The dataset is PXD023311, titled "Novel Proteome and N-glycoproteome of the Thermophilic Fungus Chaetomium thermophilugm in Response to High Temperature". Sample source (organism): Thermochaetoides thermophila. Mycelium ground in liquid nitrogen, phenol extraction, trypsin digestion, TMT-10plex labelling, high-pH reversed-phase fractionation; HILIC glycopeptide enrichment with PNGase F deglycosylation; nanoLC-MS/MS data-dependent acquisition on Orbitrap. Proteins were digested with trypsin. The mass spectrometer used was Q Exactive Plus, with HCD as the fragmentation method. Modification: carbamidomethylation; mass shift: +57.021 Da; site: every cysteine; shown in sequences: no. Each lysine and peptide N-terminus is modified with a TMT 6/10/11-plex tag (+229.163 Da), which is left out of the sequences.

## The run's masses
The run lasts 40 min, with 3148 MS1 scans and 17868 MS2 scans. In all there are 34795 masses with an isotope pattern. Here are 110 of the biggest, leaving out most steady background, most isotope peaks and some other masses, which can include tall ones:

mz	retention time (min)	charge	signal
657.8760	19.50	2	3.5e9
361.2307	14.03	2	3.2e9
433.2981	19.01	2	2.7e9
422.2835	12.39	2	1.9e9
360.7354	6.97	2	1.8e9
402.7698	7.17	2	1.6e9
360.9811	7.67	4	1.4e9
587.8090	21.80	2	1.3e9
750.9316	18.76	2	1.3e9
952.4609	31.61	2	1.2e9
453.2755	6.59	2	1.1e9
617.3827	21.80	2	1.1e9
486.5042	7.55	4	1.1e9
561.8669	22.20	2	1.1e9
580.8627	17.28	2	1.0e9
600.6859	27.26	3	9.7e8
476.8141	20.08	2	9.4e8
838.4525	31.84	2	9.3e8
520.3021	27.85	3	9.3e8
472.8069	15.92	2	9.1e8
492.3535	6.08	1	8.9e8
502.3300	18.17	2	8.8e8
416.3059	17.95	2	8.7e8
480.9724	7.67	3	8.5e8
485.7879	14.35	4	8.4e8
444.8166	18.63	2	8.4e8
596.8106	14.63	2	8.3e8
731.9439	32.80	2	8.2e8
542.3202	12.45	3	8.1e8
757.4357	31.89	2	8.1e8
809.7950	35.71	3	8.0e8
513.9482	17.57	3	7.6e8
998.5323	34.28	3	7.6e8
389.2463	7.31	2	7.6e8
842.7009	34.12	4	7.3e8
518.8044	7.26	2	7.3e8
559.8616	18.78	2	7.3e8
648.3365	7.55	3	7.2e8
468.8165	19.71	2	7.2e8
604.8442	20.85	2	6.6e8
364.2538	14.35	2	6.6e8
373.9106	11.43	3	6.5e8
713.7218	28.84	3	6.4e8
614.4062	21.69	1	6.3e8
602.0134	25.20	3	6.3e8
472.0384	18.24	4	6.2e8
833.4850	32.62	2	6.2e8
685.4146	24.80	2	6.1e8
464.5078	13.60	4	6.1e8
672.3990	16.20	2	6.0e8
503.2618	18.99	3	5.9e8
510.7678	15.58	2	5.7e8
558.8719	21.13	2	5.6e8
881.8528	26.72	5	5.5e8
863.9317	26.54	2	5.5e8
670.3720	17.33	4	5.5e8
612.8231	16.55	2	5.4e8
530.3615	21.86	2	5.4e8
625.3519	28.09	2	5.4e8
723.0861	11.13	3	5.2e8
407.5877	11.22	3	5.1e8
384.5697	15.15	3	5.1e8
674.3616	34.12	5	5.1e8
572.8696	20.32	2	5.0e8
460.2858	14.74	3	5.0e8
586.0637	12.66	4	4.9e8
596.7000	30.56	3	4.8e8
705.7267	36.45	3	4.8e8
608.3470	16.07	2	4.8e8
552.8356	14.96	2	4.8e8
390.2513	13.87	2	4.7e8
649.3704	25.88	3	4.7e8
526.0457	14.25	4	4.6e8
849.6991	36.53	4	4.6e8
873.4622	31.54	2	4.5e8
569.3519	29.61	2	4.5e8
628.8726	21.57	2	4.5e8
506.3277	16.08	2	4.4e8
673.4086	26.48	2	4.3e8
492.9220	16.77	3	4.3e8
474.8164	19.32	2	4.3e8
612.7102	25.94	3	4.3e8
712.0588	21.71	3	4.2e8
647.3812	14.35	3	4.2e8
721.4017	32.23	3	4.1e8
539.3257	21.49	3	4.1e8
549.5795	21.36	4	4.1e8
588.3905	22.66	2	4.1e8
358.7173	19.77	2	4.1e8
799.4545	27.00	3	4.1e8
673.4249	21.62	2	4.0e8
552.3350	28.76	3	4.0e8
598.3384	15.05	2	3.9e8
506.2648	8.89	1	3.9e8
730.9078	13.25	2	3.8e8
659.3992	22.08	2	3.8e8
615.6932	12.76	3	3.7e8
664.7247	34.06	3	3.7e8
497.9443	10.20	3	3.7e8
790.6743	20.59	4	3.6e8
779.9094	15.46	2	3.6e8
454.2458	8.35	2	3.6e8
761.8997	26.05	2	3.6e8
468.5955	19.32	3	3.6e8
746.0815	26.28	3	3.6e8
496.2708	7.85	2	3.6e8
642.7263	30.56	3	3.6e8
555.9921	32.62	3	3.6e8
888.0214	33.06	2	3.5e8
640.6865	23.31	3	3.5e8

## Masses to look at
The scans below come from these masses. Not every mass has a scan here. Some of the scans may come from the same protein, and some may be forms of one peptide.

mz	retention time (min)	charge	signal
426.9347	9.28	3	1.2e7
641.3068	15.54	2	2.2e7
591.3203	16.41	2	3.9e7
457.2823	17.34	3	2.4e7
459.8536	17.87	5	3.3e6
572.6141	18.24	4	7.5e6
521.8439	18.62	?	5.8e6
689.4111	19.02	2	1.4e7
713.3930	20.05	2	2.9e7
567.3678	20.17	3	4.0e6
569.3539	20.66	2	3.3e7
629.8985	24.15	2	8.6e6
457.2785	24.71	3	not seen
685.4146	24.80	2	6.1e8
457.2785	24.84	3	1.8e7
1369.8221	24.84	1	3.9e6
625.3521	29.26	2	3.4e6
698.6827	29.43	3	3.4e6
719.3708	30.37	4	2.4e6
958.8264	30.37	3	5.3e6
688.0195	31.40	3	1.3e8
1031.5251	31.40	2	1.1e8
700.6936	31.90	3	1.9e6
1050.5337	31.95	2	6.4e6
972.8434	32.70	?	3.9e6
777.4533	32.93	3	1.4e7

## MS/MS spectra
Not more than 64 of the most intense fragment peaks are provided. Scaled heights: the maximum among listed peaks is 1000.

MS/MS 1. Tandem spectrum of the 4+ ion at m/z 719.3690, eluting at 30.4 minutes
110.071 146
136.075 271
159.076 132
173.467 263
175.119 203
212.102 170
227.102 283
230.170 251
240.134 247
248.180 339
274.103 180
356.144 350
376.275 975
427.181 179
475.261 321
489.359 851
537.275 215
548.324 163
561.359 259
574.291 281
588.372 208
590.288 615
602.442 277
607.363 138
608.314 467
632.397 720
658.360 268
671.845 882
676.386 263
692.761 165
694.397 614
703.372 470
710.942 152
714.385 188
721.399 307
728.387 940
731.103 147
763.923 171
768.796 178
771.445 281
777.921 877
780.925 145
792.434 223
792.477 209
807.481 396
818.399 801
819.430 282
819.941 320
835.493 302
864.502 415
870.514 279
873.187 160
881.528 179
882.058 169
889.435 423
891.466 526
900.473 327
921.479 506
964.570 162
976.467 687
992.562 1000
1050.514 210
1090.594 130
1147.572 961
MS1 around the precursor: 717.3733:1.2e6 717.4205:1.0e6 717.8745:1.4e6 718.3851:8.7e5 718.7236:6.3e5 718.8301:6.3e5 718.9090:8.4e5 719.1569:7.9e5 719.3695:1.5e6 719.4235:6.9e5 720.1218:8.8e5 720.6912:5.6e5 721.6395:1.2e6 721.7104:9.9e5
Call: VAEEIVYGHDLVTSGVSADLDQATR
ID confidence: 0.99
Not ruled out: none
Protein: AAA+ ATPase domain-containing protein (CTHT_0001590, G0RZ38, Chaetomium thermophilum)
Annotation:
- Imm-H, 110.071
- Imm-Y, 136.075
- y(1), 175.119
- cleaved tag, 230.170
- int SAD, 274.103
- y(4), 475.261
- y(5), 590.288
- b(4), 658.360
- b(10)(2+), 671.845
- y(6), 703.372
- b(11)(2+), 728.387
- b(5), 771.445
- b(12)(2+), 777.921
- y(7), 818.399
- b(6), 870.514
- y(8), 889.435
- b(15)-H2O(2+), 891.466
- b(15)(2+), 900.473
- y(9), 976.467
- b(8), 1090.594

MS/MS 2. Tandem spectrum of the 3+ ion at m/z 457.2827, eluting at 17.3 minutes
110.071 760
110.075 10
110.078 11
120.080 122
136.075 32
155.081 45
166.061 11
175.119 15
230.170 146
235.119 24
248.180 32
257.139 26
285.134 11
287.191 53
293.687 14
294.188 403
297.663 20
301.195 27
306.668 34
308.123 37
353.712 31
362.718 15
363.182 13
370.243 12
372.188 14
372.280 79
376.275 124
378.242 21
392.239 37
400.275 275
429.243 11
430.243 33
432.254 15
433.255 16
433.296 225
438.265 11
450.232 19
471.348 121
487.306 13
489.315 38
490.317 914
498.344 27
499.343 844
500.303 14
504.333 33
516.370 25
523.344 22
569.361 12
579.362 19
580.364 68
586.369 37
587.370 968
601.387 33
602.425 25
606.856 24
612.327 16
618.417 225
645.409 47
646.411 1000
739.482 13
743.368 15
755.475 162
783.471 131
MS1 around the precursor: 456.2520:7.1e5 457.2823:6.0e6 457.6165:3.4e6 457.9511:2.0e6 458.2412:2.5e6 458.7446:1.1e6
Call: GLVFHPGGK
ID confidence: 0.99
Not ruled out: none
Protein: Nuclear distribution protein PAC1 (PAC1, G0S3A8, Chaetomium thermophilum)
Annotation:
- Imm-H, 110.071
- Imm-F, 120.080
- int PG, 155.081
- cleaved tag, 230.170
- int HP, 235.119
- int FH-CO, 257.139
- int FH, 285.134
- b(1), 287.191
- y(4)(2+), 294.188
- y(5)(2+), 362.718
- a(2), 372.280
- y(1), 376.275
- b(5)(2+), 392.239
- b(2), 400.275
- y(2), 433.296
- a(3), 471.348
- y(3), 490.317
- b(3), 499.343
- y(4)-H2O, 569.361
- y(4), 587.370
- a(4), 618.417
- b(4), 646.411
- a(5), 755.475
- b(5), 783.471

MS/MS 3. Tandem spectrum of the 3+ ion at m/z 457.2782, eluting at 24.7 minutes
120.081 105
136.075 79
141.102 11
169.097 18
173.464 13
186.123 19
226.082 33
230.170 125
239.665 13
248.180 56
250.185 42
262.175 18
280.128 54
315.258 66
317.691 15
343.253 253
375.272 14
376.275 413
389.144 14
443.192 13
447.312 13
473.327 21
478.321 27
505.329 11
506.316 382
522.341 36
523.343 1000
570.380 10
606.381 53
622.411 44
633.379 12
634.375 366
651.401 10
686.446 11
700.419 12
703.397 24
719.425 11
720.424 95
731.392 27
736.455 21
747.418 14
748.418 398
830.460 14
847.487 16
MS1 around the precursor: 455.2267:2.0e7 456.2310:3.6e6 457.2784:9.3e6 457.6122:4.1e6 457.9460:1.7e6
Call: IYQNVFK
ID confidence: 0.99
Not ruled out: none
Protein: Citrate synthase (CTHT_0008530, G0S029, Chaetomium thermophilum)
Annotation:
- Imm-F, 120.081
- Imm-Y, 136.075
- cleaved tag, 230.170
- y(2)(2+), 262.175
- a(1), 315.258
- b(1), 343.253
- y(1), 376.275
- a(2), 478.321
- y(2)-H2O, 505.329
- b(2), 506.316
- y(2), 523.343
- a(3), 606.381
- y(3), 622.411
- b(3), 634.375
- y(4)-NH3, 719.425
- a(4), 720.424
- b(4)-NH3, 731.392
- y(4), 736.455
- b(4), 748.418
- b(5)-NH3, 830.460
- b(5), 847.487

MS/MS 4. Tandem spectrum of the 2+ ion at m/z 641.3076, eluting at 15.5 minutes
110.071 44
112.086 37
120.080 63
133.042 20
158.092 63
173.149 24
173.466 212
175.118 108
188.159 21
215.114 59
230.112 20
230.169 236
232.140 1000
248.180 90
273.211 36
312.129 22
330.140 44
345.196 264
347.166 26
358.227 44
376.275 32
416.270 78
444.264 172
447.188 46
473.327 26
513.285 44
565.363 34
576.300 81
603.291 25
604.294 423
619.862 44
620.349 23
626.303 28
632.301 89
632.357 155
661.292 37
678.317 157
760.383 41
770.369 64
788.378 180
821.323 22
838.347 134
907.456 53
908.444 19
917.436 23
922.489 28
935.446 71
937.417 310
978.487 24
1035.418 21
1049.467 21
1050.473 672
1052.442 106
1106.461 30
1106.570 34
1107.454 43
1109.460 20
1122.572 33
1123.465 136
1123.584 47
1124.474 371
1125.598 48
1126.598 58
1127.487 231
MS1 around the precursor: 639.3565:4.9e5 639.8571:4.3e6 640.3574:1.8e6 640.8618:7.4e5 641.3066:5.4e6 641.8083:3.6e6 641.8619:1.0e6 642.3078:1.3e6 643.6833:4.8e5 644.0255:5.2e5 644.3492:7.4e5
Call: DVCPSFDGR
ID confidence: 0.99
Not ruled out: none
Protein: Nuclear distribution protein PAC1 (PAC1, G0S3A8, Chaetomium thermophilum)
Annotation:
- Imm-R-NH3, 112.086
- Imm-F, 120.080
- Imm-C(cam), 133.042
- y(1)-NH3, 158.092
- y(1), 175.118
- y(2)-NH3, 215.114
- cleaved tag, 230.169
- y(2), 232.140
- y(3)-NH3, 330.140
- b(1), 345.196
- y(3), 347.166
- a(2), 416.270
- b(2), 444.264
- int PSFD, 447.188
- a(3), 576.300
- b(3), 604.294
- precursor-H2O(2+), 632.301
- y(6)-NH3, 661.292
- y(6), 678.317
- a(5), 760.383
- b(5)-H2O, 770.369
- b(5), 788.378
- y(7)-NH3, 821.323
- y(7), 838.347
- a(6), 907.456
- b(6)-H2O, 917.436
- b(6), 935.446
- y(8), 937.417
- b(7), 1050.473

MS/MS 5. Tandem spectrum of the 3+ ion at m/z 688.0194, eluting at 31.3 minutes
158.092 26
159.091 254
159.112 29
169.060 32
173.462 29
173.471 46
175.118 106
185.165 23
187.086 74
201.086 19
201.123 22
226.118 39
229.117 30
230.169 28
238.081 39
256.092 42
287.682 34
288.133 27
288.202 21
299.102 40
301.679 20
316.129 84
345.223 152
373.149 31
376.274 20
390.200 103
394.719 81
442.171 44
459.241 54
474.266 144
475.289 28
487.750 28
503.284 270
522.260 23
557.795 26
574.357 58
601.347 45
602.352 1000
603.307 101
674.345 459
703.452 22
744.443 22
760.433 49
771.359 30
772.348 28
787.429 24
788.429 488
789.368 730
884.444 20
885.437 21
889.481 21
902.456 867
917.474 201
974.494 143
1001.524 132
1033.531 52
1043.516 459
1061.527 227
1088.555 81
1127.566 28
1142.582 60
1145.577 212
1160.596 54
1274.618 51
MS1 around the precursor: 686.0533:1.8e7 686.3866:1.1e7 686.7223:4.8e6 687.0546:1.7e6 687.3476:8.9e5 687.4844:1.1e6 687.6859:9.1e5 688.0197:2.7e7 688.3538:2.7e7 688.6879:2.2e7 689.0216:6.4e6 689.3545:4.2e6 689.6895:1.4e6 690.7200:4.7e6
Call: CLVWEGSVLDAEEGIR
ID confidence: 0.99
Not ruled out: none
Protein: Citrate synthase (CTHT_0008530, G0S029, Chaetomium thermophilum)
Annotation:
- y(1)-NH3, 158.092
- Imm-W, 159.091
- y(1), 175.118
- int AE, 201.086
- int LD-CO, 201.123
- int LD, 229.117
- cleaved tag, 230.169
- int WE-CO, 288.133
- y(2), 288.202
- int WE, 316.129
- y(3), 345.223
- int WEG, 373.149
- b(1), 390.200
- y(4), 474.266
- a(2), 475.289
- b(2), 503.284
- a(3), 574.357
- b(3), 602.352
- y(5), 603.307
- y(6), 674.345
- a(4), 760.433
- y(7)-H2O, 771.359
- y(7)-NH3, 772.348
- b(4), 788.429
- y(7), 789.368
- y(8)-H2O, 884.444
- y(8)-NH3, 885.437
- a(5), 889.481
- y(8), 902.456
- b(5), 917.474
- b(6), 974.494
- y(9), 1001.524
- a(7), 1033.531
- b(7)-H2O, 1043.516
- b(7), 1061.527
- y(10), 1088.555
- y(11)-H2O, 1127.566
- b(8)-H2O, 1142.582
- y(11), 1145.577
- b(8), 1160.596
- y(12), 1274.618

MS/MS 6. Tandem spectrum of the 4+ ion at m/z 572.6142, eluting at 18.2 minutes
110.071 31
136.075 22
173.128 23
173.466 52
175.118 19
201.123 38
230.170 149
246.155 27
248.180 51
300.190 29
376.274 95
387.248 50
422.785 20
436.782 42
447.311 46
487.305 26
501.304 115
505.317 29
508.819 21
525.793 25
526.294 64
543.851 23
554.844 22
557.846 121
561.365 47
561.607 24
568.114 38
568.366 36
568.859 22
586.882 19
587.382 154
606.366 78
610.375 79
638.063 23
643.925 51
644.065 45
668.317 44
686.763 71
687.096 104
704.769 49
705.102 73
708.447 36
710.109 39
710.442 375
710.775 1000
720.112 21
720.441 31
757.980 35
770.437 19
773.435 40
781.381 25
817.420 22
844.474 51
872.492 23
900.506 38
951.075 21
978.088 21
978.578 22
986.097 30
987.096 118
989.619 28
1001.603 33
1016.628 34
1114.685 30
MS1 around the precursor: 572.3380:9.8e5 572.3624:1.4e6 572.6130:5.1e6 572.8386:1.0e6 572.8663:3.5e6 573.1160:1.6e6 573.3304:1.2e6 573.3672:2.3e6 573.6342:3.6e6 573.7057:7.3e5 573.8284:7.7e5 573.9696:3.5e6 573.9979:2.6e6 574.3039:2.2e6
Call: GKEVELPLKTEK
ID confidence: 0.99
Not ruled out: none
Protein: BTB domain-containing protein (CTHT_0050450, G0SD17, Chaetomium thermophilum)
Annotation:
- cleaved tag, 230.170
- y(1), 376.274
- b(3)(2+), 387.248
- b(4)(2+), 436.782
- y(2)-H2O, 487.305
- b(5)(2+), 501.304
- y(2), 505.317
- b(6)(2+), 557.846
- b(9)(3+), 561.365
- precursor-H2O(4+), 568.114
- precursor-H2O(4+) 13C, 568.366
- y(6)(2+), 587.382
- y(3), 606.366
- b(11)(3+), 638.063
- y(7)(2+), 643.925
- y(8)(2+), 708.447
- y(9)(2+), 757.980
- b(5), 1001.603
- b(6), 1114.685

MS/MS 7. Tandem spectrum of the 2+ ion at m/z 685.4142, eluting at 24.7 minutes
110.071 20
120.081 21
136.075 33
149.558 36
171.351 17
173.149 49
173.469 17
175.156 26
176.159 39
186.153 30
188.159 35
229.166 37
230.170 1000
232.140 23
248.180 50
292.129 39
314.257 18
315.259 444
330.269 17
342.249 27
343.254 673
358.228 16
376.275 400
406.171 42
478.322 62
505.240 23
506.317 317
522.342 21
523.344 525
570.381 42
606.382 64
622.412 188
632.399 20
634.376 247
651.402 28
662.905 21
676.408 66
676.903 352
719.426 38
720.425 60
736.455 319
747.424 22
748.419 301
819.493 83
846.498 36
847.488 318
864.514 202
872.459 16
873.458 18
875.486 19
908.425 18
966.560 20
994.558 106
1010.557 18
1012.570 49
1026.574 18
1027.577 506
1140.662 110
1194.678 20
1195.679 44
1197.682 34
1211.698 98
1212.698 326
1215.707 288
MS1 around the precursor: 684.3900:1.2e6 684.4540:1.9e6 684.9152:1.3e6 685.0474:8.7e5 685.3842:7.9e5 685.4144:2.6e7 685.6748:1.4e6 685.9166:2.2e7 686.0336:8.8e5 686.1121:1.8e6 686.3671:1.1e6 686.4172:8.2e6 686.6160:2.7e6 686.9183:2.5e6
Same neutral mass as scan 3, in a different charge state and at about the same time. Recurring here: scan 3's b(2), b(3), b(4), b(5), y(1), y(2), y(3) and y(4).
Call: IYQNVFK
ID confidence: 0.99
Not ruled out: none
Protein: Citrate synthase (CTHT_0008530, G0S029, Chaetomium thermophilum)
Annotation:
- Imm-F, 120.081
- Imm-Y, 136.075
- cleaved tag, 230.170
- int YQ, 292.129
- a(1), 315.259
- b(1), 343.254
- y(1), 376.275
- int YQN, 406.171
- a(2), 478.322
- int YQNV, 505.240
- b(2), 506.317
- y(2), 523.344
- a(3), 606.382
- y(3), 622.412
- b(3), 634.376
- precursor-H2O(2+), 676.408
- precursor-NH3(2+), 676.903
- y(4)-NH3, 719.426
- a(4), 720.425
- y(4), 736.455
- b(4), 748.419
- a(5), 819.493
- b(5), 847.488
- y(5), 864.514
- a(6), 966.560
- b(6), 994.558
- y(6)-NH3, 1010.557
- y(6), 1027.577

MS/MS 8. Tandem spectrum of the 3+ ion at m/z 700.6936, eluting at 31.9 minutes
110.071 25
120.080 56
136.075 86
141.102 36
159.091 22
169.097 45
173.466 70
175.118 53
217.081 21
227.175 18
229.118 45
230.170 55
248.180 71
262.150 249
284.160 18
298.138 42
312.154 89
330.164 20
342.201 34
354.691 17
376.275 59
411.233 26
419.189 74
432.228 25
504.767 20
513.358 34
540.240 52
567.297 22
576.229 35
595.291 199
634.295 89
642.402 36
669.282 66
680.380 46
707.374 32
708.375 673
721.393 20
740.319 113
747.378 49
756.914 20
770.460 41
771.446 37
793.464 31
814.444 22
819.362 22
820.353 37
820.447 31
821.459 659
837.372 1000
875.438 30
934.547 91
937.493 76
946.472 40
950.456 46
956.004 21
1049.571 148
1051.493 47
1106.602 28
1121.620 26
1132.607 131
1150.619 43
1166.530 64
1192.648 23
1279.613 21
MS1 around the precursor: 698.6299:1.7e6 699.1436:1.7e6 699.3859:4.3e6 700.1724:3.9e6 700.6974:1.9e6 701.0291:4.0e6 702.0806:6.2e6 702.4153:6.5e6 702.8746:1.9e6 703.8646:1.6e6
Call: DSYLILDTLPAEYDSR
ID confidence: 0.99
Not ruled out: none
Protein: 26S proteasome regulatory subunit 6A (CTHT_0034780, G0S6F9, Chaetomium thermophilum)
Annotation:
- Imm-Y, 136.075
- int PA-CO, 141.102
- int PA, 169.097
- y(1), 175.118
- int DT, 217.081
- int LI, 227.175
- int LD, 229.118
- cleaved tag, 230.170
- y(2), 262.150
- int PAE, 298.138
- int LDT-H2O, 312.154
- int LDT, 330.164
- int ILD, 342.201
- y(7)(2+), 419.189
- b(2), 432.228
- y(4), 540.240
- a(3), 567.297
- int PAEYD, 576.229
- b(3), 595.291
- y(5), 669.282
- a(4), 680.380
- b(4), 708.375
- y(6), 740.319
- a(5), 793.464
- y(7)-H2O, 819.362
- y(7)-NH3, 820.353
- b(5), 821.459
- y(7), 837.372
- b(6), 934.547
- y(8), 950.456
- b(7), 1049.571
- y(9), 1051.493
- b(8)-H2O, 1132.607
- b(8), 1150.619
- y(10), 1166.530
- y(11), 1279.613

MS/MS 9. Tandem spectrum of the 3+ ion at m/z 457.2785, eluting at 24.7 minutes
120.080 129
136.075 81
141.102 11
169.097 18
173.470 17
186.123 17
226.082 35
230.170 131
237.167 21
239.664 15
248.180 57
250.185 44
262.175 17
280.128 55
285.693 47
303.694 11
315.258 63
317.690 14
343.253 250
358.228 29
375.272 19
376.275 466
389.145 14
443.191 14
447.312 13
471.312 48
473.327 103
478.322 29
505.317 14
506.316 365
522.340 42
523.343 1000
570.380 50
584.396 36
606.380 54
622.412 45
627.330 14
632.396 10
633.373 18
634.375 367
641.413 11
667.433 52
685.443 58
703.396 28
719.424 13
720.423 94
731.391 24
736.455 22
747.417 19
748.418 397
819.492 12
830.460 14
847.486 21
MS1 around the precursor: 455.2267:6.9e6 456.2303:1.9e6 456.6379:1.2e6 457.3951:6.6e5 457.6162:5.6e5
Same neutral mass as scan 7, at another charge and at about the same time. Shared peaks include scan 7's b(2), b(3), b(4), b(5), y(1), y(2), y(3) and y(4).
Call: IYQNVFK
ID confidence: 0.99
Not ruled out: none
Protein: Citrate synthase (CTHT_0008530, G0S029, Chaetomium thermophilum)
Annotation:
- Imm-F, 120.080
- Imm-Y, 136.075
- cleaved tag, 230.170
- y(2)(2+), 262.175
- a(1), 315.258
- b(1), 343.253
- y(1), 376.275
- a(2), 478.322
- b(2), 506.316
- y(2), 523.343
- a(3), 606.380
- y(3), 622.412
- b(3), 634.375
- y(4)-NH3, 719.424
- a(4), 720.423
- b(4)-NH3, 731.391
- y(4), 736.455
- b(4), 748.418
- a(5), 819.492
- b(5)-NH3, 830.460
- b(5), 847.486

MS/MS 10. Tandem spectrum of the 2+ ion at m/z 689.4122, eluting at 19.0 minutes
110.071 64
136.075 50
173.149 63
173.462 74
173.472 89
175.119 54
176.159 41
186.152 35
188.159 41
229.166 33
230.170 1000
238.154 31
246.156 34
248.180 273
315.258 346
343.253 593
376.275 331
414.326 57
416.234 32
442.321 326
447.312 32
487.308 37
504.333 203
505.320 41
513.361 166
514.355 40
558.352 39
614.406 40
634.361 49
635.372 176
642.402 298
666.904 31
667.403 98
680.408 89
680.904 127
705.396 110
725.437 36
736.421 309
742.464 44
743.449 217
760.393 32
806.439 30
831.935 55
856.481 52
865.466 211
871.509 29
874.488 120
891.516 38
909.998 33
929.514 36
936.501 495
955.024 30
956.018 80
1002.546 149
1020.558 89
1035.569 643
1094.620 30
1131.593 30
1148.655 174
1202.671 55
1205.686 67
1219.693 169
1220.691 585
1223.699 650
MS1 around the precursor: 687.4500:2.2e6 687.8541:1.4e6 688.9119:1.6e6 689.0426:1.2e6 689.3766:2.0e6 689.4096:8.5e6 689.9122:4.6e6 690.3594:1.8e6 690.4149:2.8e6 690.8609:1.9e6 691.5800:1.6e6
Call: IVAETMQK
ID confidence: 0.99
Not ruled out: none
Protein: Coenzyme A synthetase-like protein (CTHT_0063670, G0SEG5, Chaetomium thermophilum)
Annotation:
- cleaved tag, 230.170
- a(1), 315.258
- b(1), 343.253
- y(1), 376.275
- a(2), 414.326
- b(2), 442.321
- y(2)-NH3, 487.308
- y(2), 504.333
- b(3), 513.361
- a(4), 614.406
- y(3), 635.372
- b(4), 642.402
- precursor-H2O(2+), 680.408
- precursor-NH3(2+), 680.904
- b(5)-H2O, 725.437
- y(4), 736.421
- b(5), 743.449
- b(6)-H2O, 856.481
- y(5), 865.466
- b(6), 874.488
- y(6), 936.501
- b(7), 1002.546
- y(7), 1035.569

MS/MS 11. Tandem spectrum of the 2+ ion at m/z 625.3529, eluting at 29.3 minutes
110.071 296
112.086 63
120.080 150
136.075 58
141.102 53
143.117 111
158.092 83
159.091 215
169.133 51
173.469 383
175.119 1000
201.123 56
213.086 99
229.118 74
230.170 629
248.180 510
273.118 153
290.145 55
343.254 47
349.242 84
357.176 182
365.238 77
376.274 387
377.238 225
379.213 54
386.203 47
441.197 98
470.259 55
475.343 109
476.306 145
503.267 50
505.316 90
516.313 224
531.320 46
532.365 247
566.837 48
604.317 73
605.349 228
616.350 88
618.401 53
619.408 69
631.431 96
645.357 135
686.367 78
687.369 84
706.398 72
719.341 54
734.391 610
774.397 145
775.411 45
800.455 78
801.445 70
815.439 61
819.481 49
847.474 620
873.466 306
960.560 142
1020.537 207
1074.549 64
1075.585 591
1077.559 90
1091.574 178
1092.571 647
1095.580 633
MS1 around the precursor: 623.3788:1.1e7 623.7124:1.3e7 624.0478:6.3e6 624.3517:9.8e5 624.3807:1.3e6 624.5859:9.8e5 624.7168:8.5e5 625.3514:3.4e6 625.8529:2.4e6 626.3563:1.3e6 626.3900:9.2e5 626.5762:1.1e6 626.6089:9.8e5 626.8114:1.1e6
Call: FVEELIDR
ID confidence: 0.99
Not ruled out: none
Protein: Citrate synthase (CTHT_0008530, G0S029, Chaetomium thermophilum)
Annotation:
- Imm-R-NH3, 112.086
- Imm-F, 120.080
- y(1)-NH3, 158.092
- y(1), 175.119
- int VE-CO, 201.123
- int VE, 229.118
- cleaved tag, 230.170
- y(2)-NH3, 273.118
- y(2), 290.145
- a(1), 349.242
- b(1), 377.238
- y(3)-NH3, 386.203
- b(2), 476.306
- y(4), 516.313
- b(3), 605.349
- precursor-H2O(2+), 616.350
- y(5), 645.357
- a(4), 706.398
- b(4), 734.391
- y(6), 774.397
- a(5), 819.481
- b(5), 847.474
- y(7), 873.466
- b(6), 960.560
- b(7), 1075.585

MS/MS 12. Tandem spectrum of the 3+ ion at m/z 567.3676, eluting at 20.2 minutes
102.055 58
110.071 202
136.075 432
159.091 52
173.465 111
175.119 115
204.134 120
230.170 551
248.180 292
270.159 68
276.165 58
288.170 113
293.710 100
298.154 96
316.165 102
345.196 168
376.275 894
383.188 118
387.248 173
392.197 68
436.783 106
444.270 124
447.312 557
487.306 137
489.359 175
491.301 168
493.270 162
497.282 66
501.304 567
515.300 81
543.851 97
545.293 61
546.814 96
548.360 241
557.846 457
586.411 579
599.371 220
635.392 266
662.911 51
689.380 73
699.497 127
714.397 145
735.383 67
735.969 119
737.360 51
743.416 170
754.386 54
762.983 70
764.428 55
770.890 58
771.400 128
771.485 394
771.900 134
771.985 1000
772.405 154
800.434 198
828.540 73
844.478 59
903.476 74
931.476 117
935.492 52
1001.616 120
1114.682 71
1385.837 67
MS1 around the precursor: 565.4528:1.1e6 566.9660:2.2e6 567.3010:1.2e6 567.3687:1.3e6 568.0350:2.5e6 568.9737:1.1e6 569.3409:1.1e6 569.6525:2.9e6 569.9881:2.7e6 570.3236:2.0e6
Against scan 6, the neutral mass is about 587.35 Da lighter. Shared peaks include that scan's b(3)(2+), b(4)(2+), b(5)(2+), b(6), b(6)(2+) and y(1). Moved by the same mass, divided by the ion's charge: scan 6's y(6)(2+) to 293.710 (y(3)(2+) here).
Call: GKEVELPLK
ID confidence: 0.99
Not ruled out: none
Protein: BTB domain-containing protein (CTHT_0050450, G0SD17, Chaetomium thermophilum)
Annotation:
- Imm-E, 102.055
- cleaved tag, 230.170
- y(3)(2+), 293.710
- y(1), 376.275
- b(3)(2+), 387.248
- b(4)(2+), 436.783
- y(2), 489.359
- b(5)(2+), 501.304
- b(6)(2+), 557.846
- y(3), 586.411
- b(8)(2+), 662.911
- y(4), 699.497
- y(5), 828.540
- b(6), 1114.682

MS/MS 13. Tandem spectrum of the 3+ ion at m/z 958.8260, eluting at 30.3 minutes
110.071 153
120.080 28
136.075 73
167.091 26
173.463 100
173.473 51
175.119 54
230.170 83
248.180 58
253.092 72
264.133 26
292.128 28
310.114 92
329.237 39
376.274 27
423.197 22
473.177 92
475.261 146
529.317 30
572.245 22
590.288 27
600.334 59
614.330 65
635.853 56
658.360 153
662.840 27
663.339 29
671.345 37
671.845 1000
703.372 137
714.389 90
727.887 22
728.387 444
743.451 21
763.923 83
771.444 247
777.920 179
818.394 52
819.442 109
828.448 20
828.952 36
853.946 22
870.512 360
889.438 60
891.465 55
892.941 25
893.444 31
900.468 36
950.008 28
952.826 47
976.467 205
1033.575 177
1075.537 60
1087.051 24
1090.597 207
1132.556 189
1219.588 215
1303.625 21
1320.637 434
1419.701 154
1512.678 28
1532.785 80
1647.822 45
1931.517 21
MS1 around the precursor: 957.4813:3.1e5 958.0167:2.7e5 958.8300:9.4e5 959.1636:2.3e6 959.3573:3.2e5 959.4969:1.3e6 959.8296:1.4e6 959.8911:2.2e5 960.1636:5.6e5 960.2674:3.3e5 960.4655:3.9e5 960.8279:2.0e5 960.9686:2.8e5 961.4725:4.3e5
The same neutral mass as scan 1, at another charge and at about the same time. Recurring here: scan 1's b(15)(2+), y(1), y(4), y(5), y(6), y(7), y(8) and y(9).
Call: VAEEIVYGHDLVTSGVSADLDQATR
ID confidence: 0.99
Not ruled out: none
Protein: AAA+ ATPase domain-containing protein (CTHT_0001590, G0RZ38, Chaetomium thermophilum)
Annotation:
- Imm-H, 110.071
- Imm-Y, 136.075
- y(1), 175.119
- cleaved tag, 230.170
- int HD, 253.092
- int GHD, 310.114
- b(1), 329.237
- int GHDL, 423.197
- int YGHD, 473.177
- y(4), 475.261
- b(3), 529.317
- y(5), 590.288
- b(9)(2+), 614.330
- b(4), 658.360
- b(10)-H2O(2+), 662.840
- b(10)-H2O(2+) 13C, 663.339
- b(10)(2+), 671.845
- y(6), 703.372
- b(11)(2+), 728.387
- a(5), 743.451
- b(5), 771.444
- b(12)(2+), 777.920
- y(7), 818.394
- b(13)-H2O(2+), 819.442
- b(13)(2+), 828.448
- b(13)(2+) 13C, 828.952
- b(6), 870.512
- y(8), 889.438
- b(15)-H2O(2+), 891.465
- y(17)(2+), 892.941
- y(17)(2+) 13C, 893.444
- b(15)(2+), 900.468
- b(16)(2+), 950.008
- precursor-H2O(3+), 952.826
- y(9), 976.467
- b(7), 1033.575
- y(10), 1075.537
- b(8), 1090.597
- y(11), 1132.556
- y(12), 1219.588
- y(13), 1320.637
- y(14), 1419.701
- y(15), 1532.785
- y(16), 1647.822

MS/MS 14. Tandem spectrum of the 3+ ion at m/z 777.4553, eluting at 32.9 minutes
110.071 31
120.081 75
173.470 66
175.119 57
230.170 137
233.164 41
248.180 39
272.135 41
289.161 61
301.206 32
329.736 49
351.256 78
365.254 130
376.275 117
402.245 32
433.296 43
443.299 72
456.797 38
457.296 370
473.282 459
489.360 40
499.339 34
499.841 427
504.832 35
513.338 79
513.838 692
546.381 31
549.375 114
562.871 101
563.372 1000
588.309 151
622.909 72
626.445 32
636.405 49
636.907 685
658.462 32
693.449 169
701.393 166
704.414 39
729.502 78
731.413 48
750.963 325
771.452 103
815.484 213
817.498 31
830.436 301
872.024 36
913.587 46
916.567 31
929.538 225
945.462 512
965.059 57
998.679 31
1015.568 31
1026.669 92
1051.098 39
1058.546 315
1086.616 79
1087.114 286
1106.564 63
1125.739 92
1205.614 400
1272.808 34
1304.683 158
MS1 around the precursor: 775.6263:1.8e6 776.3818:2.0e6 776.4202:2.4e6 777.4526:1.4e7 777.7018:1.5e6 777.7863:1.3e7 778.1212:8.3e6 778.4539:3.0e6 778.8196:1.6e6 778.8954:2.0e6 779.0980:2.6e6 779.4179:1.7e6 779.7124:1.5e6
Call: AKAPSIVFIDELDAIGGR
ID confidence: 0.99
Not ruled out: none
Protein: AAA+ ATPase domain-containing protein (CTHT_0001590, G0RZ38, Chaetomium thermophilum)
Annotation:
- Imm-F, 120.081
- y(1), 175.119
- cleaved tag, 230.170
- y(3)-NH3, 272.135
- y(3), 289.161
- b(1), 301.206
- b(2)(2+), 329.736
- b(3)(2+), 365.254
- y(4), 402.245
- b(5)(2+), 457.296
- y(5), 473.282
- b(6)-H2O(2+), 504.832
- b(6)(2+), 513.838
- b(7)(2+), 563.372
- y(6), 588.309
- b(8)(2+), 636.907
- b(2), 658.462
- b(9)(2+), 693.449
- y(7), 701.393
- b(3), 729.502
- b(10)(2+), 750.963
- precursor-H2O(3+), 771.452
- b(11)(2+), 815.484
- y(8), 830.436
- b(12)(2+), 872.024
- b(5), 913.587
- b(13)(2+), 929.538
- y(9), 945.462
- b(14)(2+), 965.059
- a(6), 998.679
- y(17)(2+), 1015.568
- b(6), 1026.669
- y(10), 1058.546
- b(7), 1125.739
- y(11), 1205.614
- b(8), 1272.808
- y(12), 1304.683

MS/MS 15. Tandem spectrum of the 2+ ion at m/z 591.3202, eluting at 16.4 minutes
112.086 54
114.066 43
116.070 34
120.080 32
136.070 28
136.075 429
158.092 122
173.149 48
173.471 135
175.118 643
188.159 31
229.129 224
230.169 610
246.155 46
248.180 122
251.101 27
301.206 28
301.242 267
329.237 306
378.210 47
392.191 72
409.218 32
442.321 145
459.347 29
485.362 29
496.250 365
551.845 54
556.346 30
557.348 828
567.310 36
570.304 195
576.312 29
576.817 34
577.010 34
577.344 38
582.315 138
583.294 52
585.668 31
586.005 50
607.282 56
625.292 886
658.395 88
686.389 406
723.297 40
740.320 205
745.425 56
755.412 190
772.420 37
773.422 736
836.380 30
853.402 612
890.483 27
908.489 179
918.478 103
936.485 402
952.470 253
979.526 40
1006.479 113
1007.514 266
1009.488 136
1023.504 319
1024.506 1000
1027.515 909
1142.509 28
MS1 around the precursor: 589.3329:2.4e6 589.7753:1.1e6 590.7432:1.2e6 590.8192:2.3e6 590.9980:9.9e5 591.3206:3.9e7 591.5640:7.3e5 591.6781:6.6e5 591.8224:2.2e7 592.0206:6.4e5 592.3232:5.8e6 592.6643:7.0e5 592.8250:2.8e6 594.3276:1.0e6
Call: VLDESYAR
ID confidence: 0.99
Not ruled out: none
Protein: AAA+ ATPase domain-containing protein (CTHT_0001590, G0RZ38, Chaetomium thermophilum)
Annotation:
- Imm-R-NH3, 112.086
- Imm-Y, 136.075
- y(1)-NH3, 158.092
- y(1), 175.118
- y(2)-NH3, 229.129
- cleaved tag, 230.169
- y(2), 246.155
- int SY, 251.101
- a(1), 301.242
- b(1), 329.237
- y(3)-NH3, 392.191
- y(3), 409.218
- b(2), 442.321
- y(4), 496.250
- b(3), 557.348
- precursor-H2O(2+), 582.315
- y(5)-H2O, 607.282
- y(5), 625.292
- a(4), 658.395
- b(4), 686.389
- y(6)-NH3, 723.297
- y(6), 740.320
- a(5), 745.425
- b(5)-H2O, 755.412
- b(5), 773.422
- y(7)-NH3, 836.380
- y(7), 853.402
- a(6), 908.489
- b(6)-H2O, 918.478
- b(6), 936.485
- a(7), 979.526
- b(7), 1007.514

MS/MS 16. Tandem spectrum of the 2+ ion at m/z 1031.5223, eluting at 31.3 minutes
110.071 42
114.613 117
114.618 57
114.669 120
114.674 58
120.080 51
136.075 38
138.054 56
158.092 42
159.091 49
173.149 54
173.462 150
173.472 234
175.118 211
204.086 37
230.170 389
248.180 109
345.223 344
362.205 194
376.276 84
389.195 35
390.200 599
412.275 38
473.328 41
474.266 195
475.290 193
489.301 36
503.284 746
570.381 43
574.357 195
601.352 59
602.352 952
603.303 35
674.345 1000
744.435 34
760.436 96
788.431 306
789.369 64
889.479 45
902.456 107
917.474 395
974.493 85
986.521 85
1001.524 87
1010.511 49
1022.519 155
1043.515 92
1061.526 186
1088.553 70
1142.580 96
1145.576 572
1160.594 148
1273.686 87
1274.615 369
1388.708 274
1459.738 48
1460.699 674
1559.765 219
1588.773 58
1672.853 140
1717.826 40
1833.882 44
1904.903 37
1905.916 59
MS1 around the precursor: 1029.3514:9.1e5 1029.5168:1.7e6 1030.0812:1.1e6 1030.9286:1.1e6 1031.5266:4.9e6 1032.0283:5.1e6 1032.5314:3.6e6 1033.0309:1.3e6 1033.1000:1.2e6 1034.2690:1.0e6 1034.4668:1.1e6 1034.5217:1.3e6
Same neutral mass as scan 5, at another charge and at about the same time. The peaks in common include that scan's y(5), y(6), y(7), y(8), y(9), y(10), y(11) and y(12).
Call: CLVWEGSVLDAEEGIR
ID confidence: 0.99
Not ruled out: none
Protein: Citrate synthase (CTHT_0008530, G0S029, Chaetomium thermophilum)
Annotation:
- y(1)-NH3, 158.092
- Imm-W, 159.091
- y(1), 175.118
- cleaved tag, 230.170
- y(3), 345.223
- a(1), 362.205
- b(1), 390.200
- y(4), 474.266
- a(2), 475.290
- b(2), 503.284
- a(3), 574.357
- b(3), 602.352
- y(5), 603.303
- y(6), 674.345
- a(4), 760.436
- b(4), 788.431
- y(7), 789.369
- a(5), 889.479
- y(8), 902.456
- b(5), 917.474
- b(6), 974.493
- y(9), 1001.524
- precursor-H2O(2+), 1022.519
- b(7)-H2O, 1043.515
- b(7), 1061.526
- y(10), 1088.553
- b(8)-H2O, 1142.580
- y(11), 1145.576
- b(8), 1160.594
- b(9), 1273.686
- y(12), 1274.615
- b(10), 1388.708
- b(11), 1459.738
- y(13), 1460.699
- y(14), 1559.765
- b(12), 1588.773
- y(15), 1672.853
- b(13), 1717.826

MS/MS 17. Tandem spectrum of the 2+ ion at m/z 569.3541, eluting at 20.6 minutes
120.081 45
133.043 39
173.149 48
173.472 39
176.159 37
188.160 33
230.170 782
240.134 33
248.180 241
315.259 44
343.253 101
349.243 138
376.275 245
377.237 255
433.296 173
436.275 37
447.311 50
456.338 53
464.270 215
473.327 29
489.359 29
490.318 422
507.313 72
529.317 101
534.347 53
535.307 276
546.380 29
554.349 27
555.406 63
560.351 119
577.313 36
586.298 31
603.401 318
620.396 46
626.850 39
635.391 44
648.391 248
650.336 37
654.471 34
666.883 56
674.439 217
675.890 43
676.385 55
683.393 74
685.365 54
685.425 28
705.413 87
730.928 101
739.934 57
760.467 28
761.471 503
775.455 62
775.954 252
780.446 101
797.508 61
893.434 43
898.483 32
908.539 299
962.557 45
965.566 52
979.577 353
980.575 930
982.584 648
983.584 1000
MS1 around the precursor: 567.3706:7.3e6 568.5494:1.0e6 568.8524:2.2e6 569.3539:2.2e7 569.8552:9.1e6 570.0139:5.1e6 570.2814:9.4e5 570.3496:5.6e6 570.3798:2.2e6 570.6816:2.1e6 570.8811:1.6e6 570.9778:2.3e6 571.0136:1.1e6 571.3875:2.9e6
Call: FSALGGK
ID confidence: 0.99
Not ruled out: none
Protein: AAA+ ATPase domain-containing protein (CTHT_0001590, G0RZ38, Chaetomium thermophilum)
Annotation:
- Imm-F, 120.081
- cleaved tag, 230.170
- a(1), 349.243
- y(1), 376.275
- b(1), 377.237
- y(2), 433.296
- a(2), 436.275
- b(2), 464.270
- y(3), 490.318
- a(3), 507.313
- b(3), 535.307
- precursor-H2O(2+), 560.351
- y(4), 603.401
- a(4), 620.396
- b(4), 648.391
- y(5), 674.439
- b(5), 705.413
- y(6), 761.471

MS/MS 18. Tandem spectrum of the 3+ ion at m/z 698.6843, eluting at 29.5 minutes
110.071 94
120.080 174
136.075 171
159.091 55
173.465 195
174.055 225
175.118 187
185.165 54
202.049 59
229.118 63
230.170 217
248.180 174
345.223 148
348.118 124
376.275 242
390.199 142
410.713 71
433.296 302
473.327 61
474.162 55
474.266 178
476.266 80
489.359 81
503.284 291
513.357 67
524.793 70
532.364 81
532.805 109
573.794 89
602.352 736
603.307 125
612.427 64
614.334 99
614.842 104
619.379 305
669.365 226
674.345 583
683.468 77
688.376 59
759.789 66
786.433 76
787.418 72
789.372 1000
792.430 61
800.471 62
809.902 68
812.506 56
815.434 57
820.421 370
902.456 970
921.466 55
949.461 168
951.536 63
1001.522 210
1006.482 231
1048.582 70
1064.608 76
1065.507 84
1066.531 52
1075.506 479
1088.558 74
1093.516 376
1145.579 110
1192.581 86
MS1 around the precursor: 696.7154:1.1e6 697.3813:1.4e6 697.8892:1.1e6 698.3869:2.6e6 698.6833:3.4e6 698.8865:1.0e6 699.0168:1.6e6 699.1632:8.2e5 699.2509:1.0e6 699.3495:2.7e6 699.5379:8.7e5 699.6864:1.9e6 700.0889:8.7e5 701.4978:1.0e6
Relative to scan 5, the neutral mass is about 31.99 Da heavier. Shared peaks include scan 5's y(4), y(5), y(6), y(7), y(8), y(9), y(10) and y(11). Shifted by that mass: that scan's b(4) to 820.421, b(5) to 949.461, b(6) to 1006.482, b(7) to 1093.516, b(8) to 1192.581.
Call: CLVW[Dioxidation]EGSVLDAEEGIR
ID confidence: 0.90
Not ruled out: none
Protein: Citrate synthase (CTHT_0008530, G0S029, Chaetomium thermophilum)
Annotation:
- Imm-W, 159.091
- y(1), 175.118
- int LD, 229.118
- cleaved tag, 230.170
- y(3), 345.223
- int W[Dioxidation]E, 348.118
- b(1), 390.199
- y(4), 474.266
- b(2), 503.284
- b(3), 602.352
- y(5), 603.307
- y(6), 674.345
- y(7), 789.372
- a(4), 792.430
- b(4), 820.421
- y(8), 902.456
- a(5), 921.466
- b(5), 949.461
- y(9), 1001.522
- b(6), 1006.482
- b(7)-H2O, 1075.506
- y(10), 1088.558
- b(7), 1093.516
- y(11), 1145.579
- b(8), 1192.581

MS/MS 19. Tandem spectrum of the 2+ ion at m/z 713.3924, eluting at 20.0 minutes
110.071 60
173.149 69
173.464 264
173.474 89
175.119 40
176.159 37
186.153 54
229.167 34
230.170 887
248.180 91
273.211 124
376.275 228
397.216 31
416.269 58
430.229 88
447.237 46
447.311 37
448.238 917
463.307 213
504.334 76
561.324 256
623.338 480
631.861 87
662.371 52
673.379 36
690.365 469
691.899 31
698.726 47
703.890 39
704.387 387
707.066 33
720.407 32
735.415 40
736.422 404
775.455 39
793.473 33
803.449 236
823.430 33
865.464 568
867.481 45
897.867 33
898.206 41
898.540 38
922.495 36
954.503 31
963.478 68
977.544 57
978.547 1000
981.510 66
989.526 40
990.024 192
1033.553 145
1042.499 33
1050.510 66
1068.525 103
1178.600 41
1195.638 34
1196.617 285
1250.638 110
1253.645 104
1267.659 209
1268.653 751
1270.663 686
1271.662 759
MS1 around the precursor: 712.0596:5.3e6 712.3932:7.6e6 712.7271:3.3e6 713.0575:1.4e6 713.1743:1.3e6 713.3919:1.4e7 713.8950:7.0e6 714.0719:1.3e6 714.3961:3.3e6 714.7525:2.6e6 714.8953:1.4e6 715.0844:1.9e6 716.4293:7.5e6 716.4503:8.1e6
Call: W[Dioxidation]IEICSK
ID confidence: 0.90
Not ruled out: none
Protein: Citrate synthase (CTHT_0008530, G0S029, Chaetomium thermophilum)
Annotation:
- cleaved tag, 230.170
- y(1), 376.275
- b(1), 448.238
- y(2), 463.307
- b(2), 561.324
- y(3), 623.338
- a(3), 662.371
- b(3), 690.365
- precursor-H2O(2+), 704.387
- y(4), 736.422
- a(4), 775.455
- b(4), 803.449
- y(5), 865.464
- b(5), 963.478
- y(6), 978.547
- b(6), 1050.510

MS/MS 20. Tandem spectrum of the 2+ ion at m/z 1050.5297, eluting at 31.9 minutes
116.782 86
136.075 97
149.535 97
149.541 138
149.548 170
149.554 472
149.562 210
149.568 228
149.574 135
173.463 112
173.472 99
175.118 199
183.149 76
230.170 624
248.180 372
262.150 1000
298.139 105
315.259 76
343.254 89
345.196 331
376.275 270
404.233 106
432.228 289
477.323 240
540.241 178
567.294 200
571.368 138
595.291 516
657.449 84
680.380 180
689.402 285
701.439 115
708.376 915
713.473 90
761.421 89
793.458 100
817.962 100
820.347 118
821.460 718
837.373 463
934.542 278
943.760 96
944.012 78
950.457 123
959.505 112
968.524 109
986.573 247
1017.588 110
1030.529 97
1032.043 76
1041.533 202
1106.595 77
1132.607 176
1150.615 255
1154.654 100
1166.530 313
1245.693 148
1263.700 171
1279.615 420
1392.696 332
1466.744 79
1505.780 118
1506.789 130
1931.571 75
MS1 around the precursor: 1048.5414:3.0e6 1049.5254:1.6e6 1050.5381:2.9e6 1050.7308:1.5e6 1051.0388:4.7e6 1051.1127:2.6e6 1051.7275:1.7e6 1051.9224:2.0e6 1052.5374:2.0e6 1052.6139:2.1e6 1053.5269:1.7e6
The same neutral mass as scan 8, at another charge and at about the same time. Shared peaks include that scan's b(8), y(1), y(2), y(4), y(7), y(8), y(10) and y(11).
Call: DSYLILDTLPAEYDSR
ID confidence: 0.90
Not ruled out: none
Protein: 26S proteasome regulatory subunit 6A (CTHT_0034780, G0S6F9, Chaetomium thermophilum)
Annotation:
- Imm-Y, 136.075
- y(1), 175.118
- cleaved tag, 230.170
- y(2), 262.150
- int PAE, 298.139
- b(1), 345.196
- a(2), 404.233
- b(2), 432.228
- y(4), 540.241
- a(3), 567.294
- b(3), 595.291
- a(4), 680.380
- b(4), 708.376
- a(5), 793.458
- y(7)-NH3, 820.347
- b(5), 821.460
- y(7), 837.373
- b(6), 934.542
- y(8), 950.457
- precursor-H2O(2+), 1041.533
- b(8)-H2O, 1132.607
- b(8), 1150.615
- y(10), 1166.530
- b(9)-H2O, 1245.693
- b(9), 1263.700
- y(11), 1279.615
- y(12), 1392.696
- y(13), 1505.780
- y(13) 13C, 1506.789

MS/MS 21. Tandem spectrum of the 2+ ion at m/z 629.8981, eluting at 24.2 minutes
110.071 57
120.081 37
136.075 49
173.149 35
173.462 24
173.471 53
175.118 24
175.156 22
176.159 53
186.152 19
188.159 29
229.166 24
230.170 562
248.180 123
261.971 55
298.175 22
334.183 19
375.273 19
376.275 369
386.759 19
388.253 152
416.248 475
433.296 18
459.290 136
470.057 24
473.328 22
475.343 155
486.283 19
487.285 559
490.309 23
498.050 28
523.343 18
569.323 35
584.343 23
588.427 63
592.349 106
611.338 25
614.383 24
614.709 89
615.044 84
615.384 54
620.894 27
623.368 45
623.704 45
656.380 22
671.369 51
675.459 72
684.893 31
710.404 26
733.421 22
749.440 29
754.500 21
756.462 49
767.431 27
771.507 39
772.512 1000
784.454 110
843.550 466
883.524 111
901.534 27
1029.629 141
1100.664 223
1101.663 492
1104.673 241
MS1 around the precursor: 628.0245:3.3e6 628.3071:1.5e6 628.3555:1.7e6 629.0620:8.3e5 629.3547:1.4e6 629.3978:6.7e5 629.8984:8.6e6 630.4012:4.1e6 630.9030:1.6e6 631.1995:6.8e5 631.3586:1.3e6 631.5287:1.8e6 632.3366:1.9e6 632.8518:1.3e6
Call: WAPSIVK
ID confidence: 0.99
Not ruled out: none
Protein: Nuclear distribution protein PAC1 (PAC1, G0S3A8, Chaetomium thermophilum)
Annotation:
- cleaved tag, 230.170
- int PSI, 298.175
- y(1), 376.275
- y(5)(2+), 386.759
- a(1), 388.253
- b(1), 416.248
- a(2), 459.290
- y(2), 475.343
- b(2), 487.285
- b(3), 584.343
- y(3), 588.427
- precursor-H2O(2+), 620.894
- b(4), 671.369
- y(4), 675.459
- y(5)-H2O, 754.500
- a(5), 756.462
- y(5), 772.512
- b(5), 784.454
- y(6), 843.550
- b(6), 883.524

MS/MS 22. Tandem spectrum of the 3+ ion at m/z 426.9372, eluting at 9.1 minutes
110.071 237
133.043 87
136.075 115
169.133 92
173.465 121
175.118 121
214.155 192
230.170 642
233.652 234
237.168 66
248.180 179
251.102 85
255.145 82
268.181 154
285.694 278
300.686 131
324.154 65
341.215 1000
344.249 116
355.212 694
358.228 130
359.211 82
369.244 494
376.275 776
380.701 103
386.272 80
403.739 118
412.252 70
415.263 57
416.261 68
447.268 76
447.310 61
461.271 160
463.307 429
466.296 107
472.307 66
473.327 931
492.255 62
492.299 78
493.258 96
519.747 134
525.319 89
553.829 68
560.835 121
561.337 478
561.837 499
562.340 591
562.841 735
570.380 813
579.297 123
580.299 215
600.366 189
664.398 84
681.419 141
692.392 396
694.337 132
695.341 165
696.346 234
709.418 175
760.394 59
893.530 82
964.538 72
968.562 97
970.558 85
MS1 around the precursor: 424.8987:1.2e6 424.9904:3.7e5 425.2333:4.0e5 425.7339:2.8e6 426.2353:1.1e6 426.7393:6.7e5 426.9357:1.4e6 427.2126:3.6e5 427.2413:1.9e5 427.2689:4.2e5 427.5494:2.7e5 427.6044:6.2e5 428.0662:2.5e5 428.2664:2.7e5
Call: RPPEPPK
ID confidence: 0.90
Not ruled out: none
Protein: LEM-like domain-containing protein (CTHT_0059670, G0SET8, Chaetomium thermophilum)
Annotation:
- cleaved tag, 230.170
- b(2)-NH3(2+), 233.652
- y(2)(2+), 237.168
- y(3)(2+), 285.694
- int PPE, 324.154
- b(4)(2+), 355.212
- y(1), 376.275
- b(1), 386.272
- b(5)(2+), 403.739
- y(6)(2+), 447.268
- b(2)-NH3, 466.296
- y(2), 473.327
- y(3), 570.380
- a(4), 681.419
- b(4)-NH3, 692.392
- b(4), 709.418
- y(6), 893.530

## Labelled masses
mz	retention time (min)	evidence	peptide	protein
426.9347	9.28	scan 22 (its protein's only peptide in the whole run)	RPPEPPK	LEM-like domain-containing protein (G0SET8) (rests on one peptide)
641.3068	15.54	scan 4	DVCPSFDGR	PAC1
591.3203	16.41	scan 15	VLDESYAR	AAA+ ATPase domain-containing protein (G0RZ38)
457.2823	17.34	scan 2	GLVFHPGGK	PAC1
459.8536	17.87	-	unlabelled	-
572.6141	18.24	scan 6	GKEVELPLKTEK	BTB domain-containing protein (G0SD17)
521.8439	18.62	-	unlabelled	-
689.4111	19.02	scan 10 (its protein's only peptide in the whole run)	IVAETMQK	Coenzyme A synthetase-like protein (G0SEG5) (rests on one peptide)
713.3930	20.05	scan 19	W[Dioxidation]IEICSK	Citrate synthase (G0S029)
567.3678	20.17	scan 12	GKEVELPLK	BTB domain-containing protein (G0SD17)
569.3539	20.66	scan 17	FSALGGK	AAA+ ATPase domain-containing protein (G0RZ38)
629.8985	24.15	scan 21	WAPSIVK	PAC1
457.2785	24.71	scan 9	IYQNVFK	Citrate synthase (G0S029)
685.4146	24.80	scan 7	IYQNVFK	Citrate synthase (G0S029)
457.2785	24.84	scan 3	IYQNVFK	Citrate synthase (G0S029)
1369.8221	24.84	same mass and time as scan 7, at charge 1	IYQNVFK	Citrate synthase (G0S029)
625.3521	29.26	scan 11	FVEELIDR	Citrate synthase (G0S029)
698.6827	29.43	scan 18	CLVW[Dioxidation]EGSVLDAEEGIR	Citrate synthase (G0S029)
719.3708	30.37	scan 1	VAEEIVYGHDLVTSGVSADLDQATR	AAA+ ATPase domain-containing protein (G0RZ38)
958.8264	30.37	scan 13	VAEEIVYGHDLVTSGVSADLDQATR	AAA+ ATPase domain-containing protein (G0RZ38)
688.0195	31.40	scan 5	CLVWEGSVLDAEEGIR	Citrate synthase (G0S029)
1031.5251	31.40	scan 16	CLVWEGSVLDAEEGIR	Citrate synthase (G0S029)
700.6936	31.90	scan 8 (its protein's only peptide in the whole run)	DSYLILDTLPAEYDSR	26S proteasome regulatory subunit 6A (G0S6F9) (rests on one peptide)
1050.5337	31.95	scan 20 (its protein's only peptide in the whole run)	DSYLILDTLPAEYDSR	26S proteasome regulatory subunit 6A (G0S6F9) (rests on one peptide)
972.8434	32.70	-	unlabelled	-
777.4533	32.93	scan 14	AKAPSIVFIDELDAIGGR	AAA+ ATPase domain-containing protein (G0RZ38)

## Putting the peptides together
- Scans 1, 13, 14, 15 and 17: 4 peptides of AAA+ ATPase domain-containing protein (CTHT_0001590, G0RZ38, Chaetomium thermophilum). These scans cover residues 383-389, 448-465, 678-702 and 744-751 of its 865 residues.
- Scans 2, 4 and 21: 3 peptides of Nuclear distribution protein PAC1 (PAC1, G0S3A8, Chaetomium thermophilum). These scans cover residues 254-262, 360-368 and 407-413 of its 462 residues.
- Scans 3, 5, 7, 9, 11, 16, 18 and 19: 4 peptides of Citrate synthase (CTHT_0008530, G0S029, Chaetomium thermophilum). These scans cover residues 86-101, 159-166, 225-231 and 466-472 of its 473 residues.
- Scans 6 and 12: 2 peptides of BTB domain-containing protein (CTHT_0050450, G0SD17, Chaetomium thermophilum). These scans cover residues 995-1006 of its 1169 residues.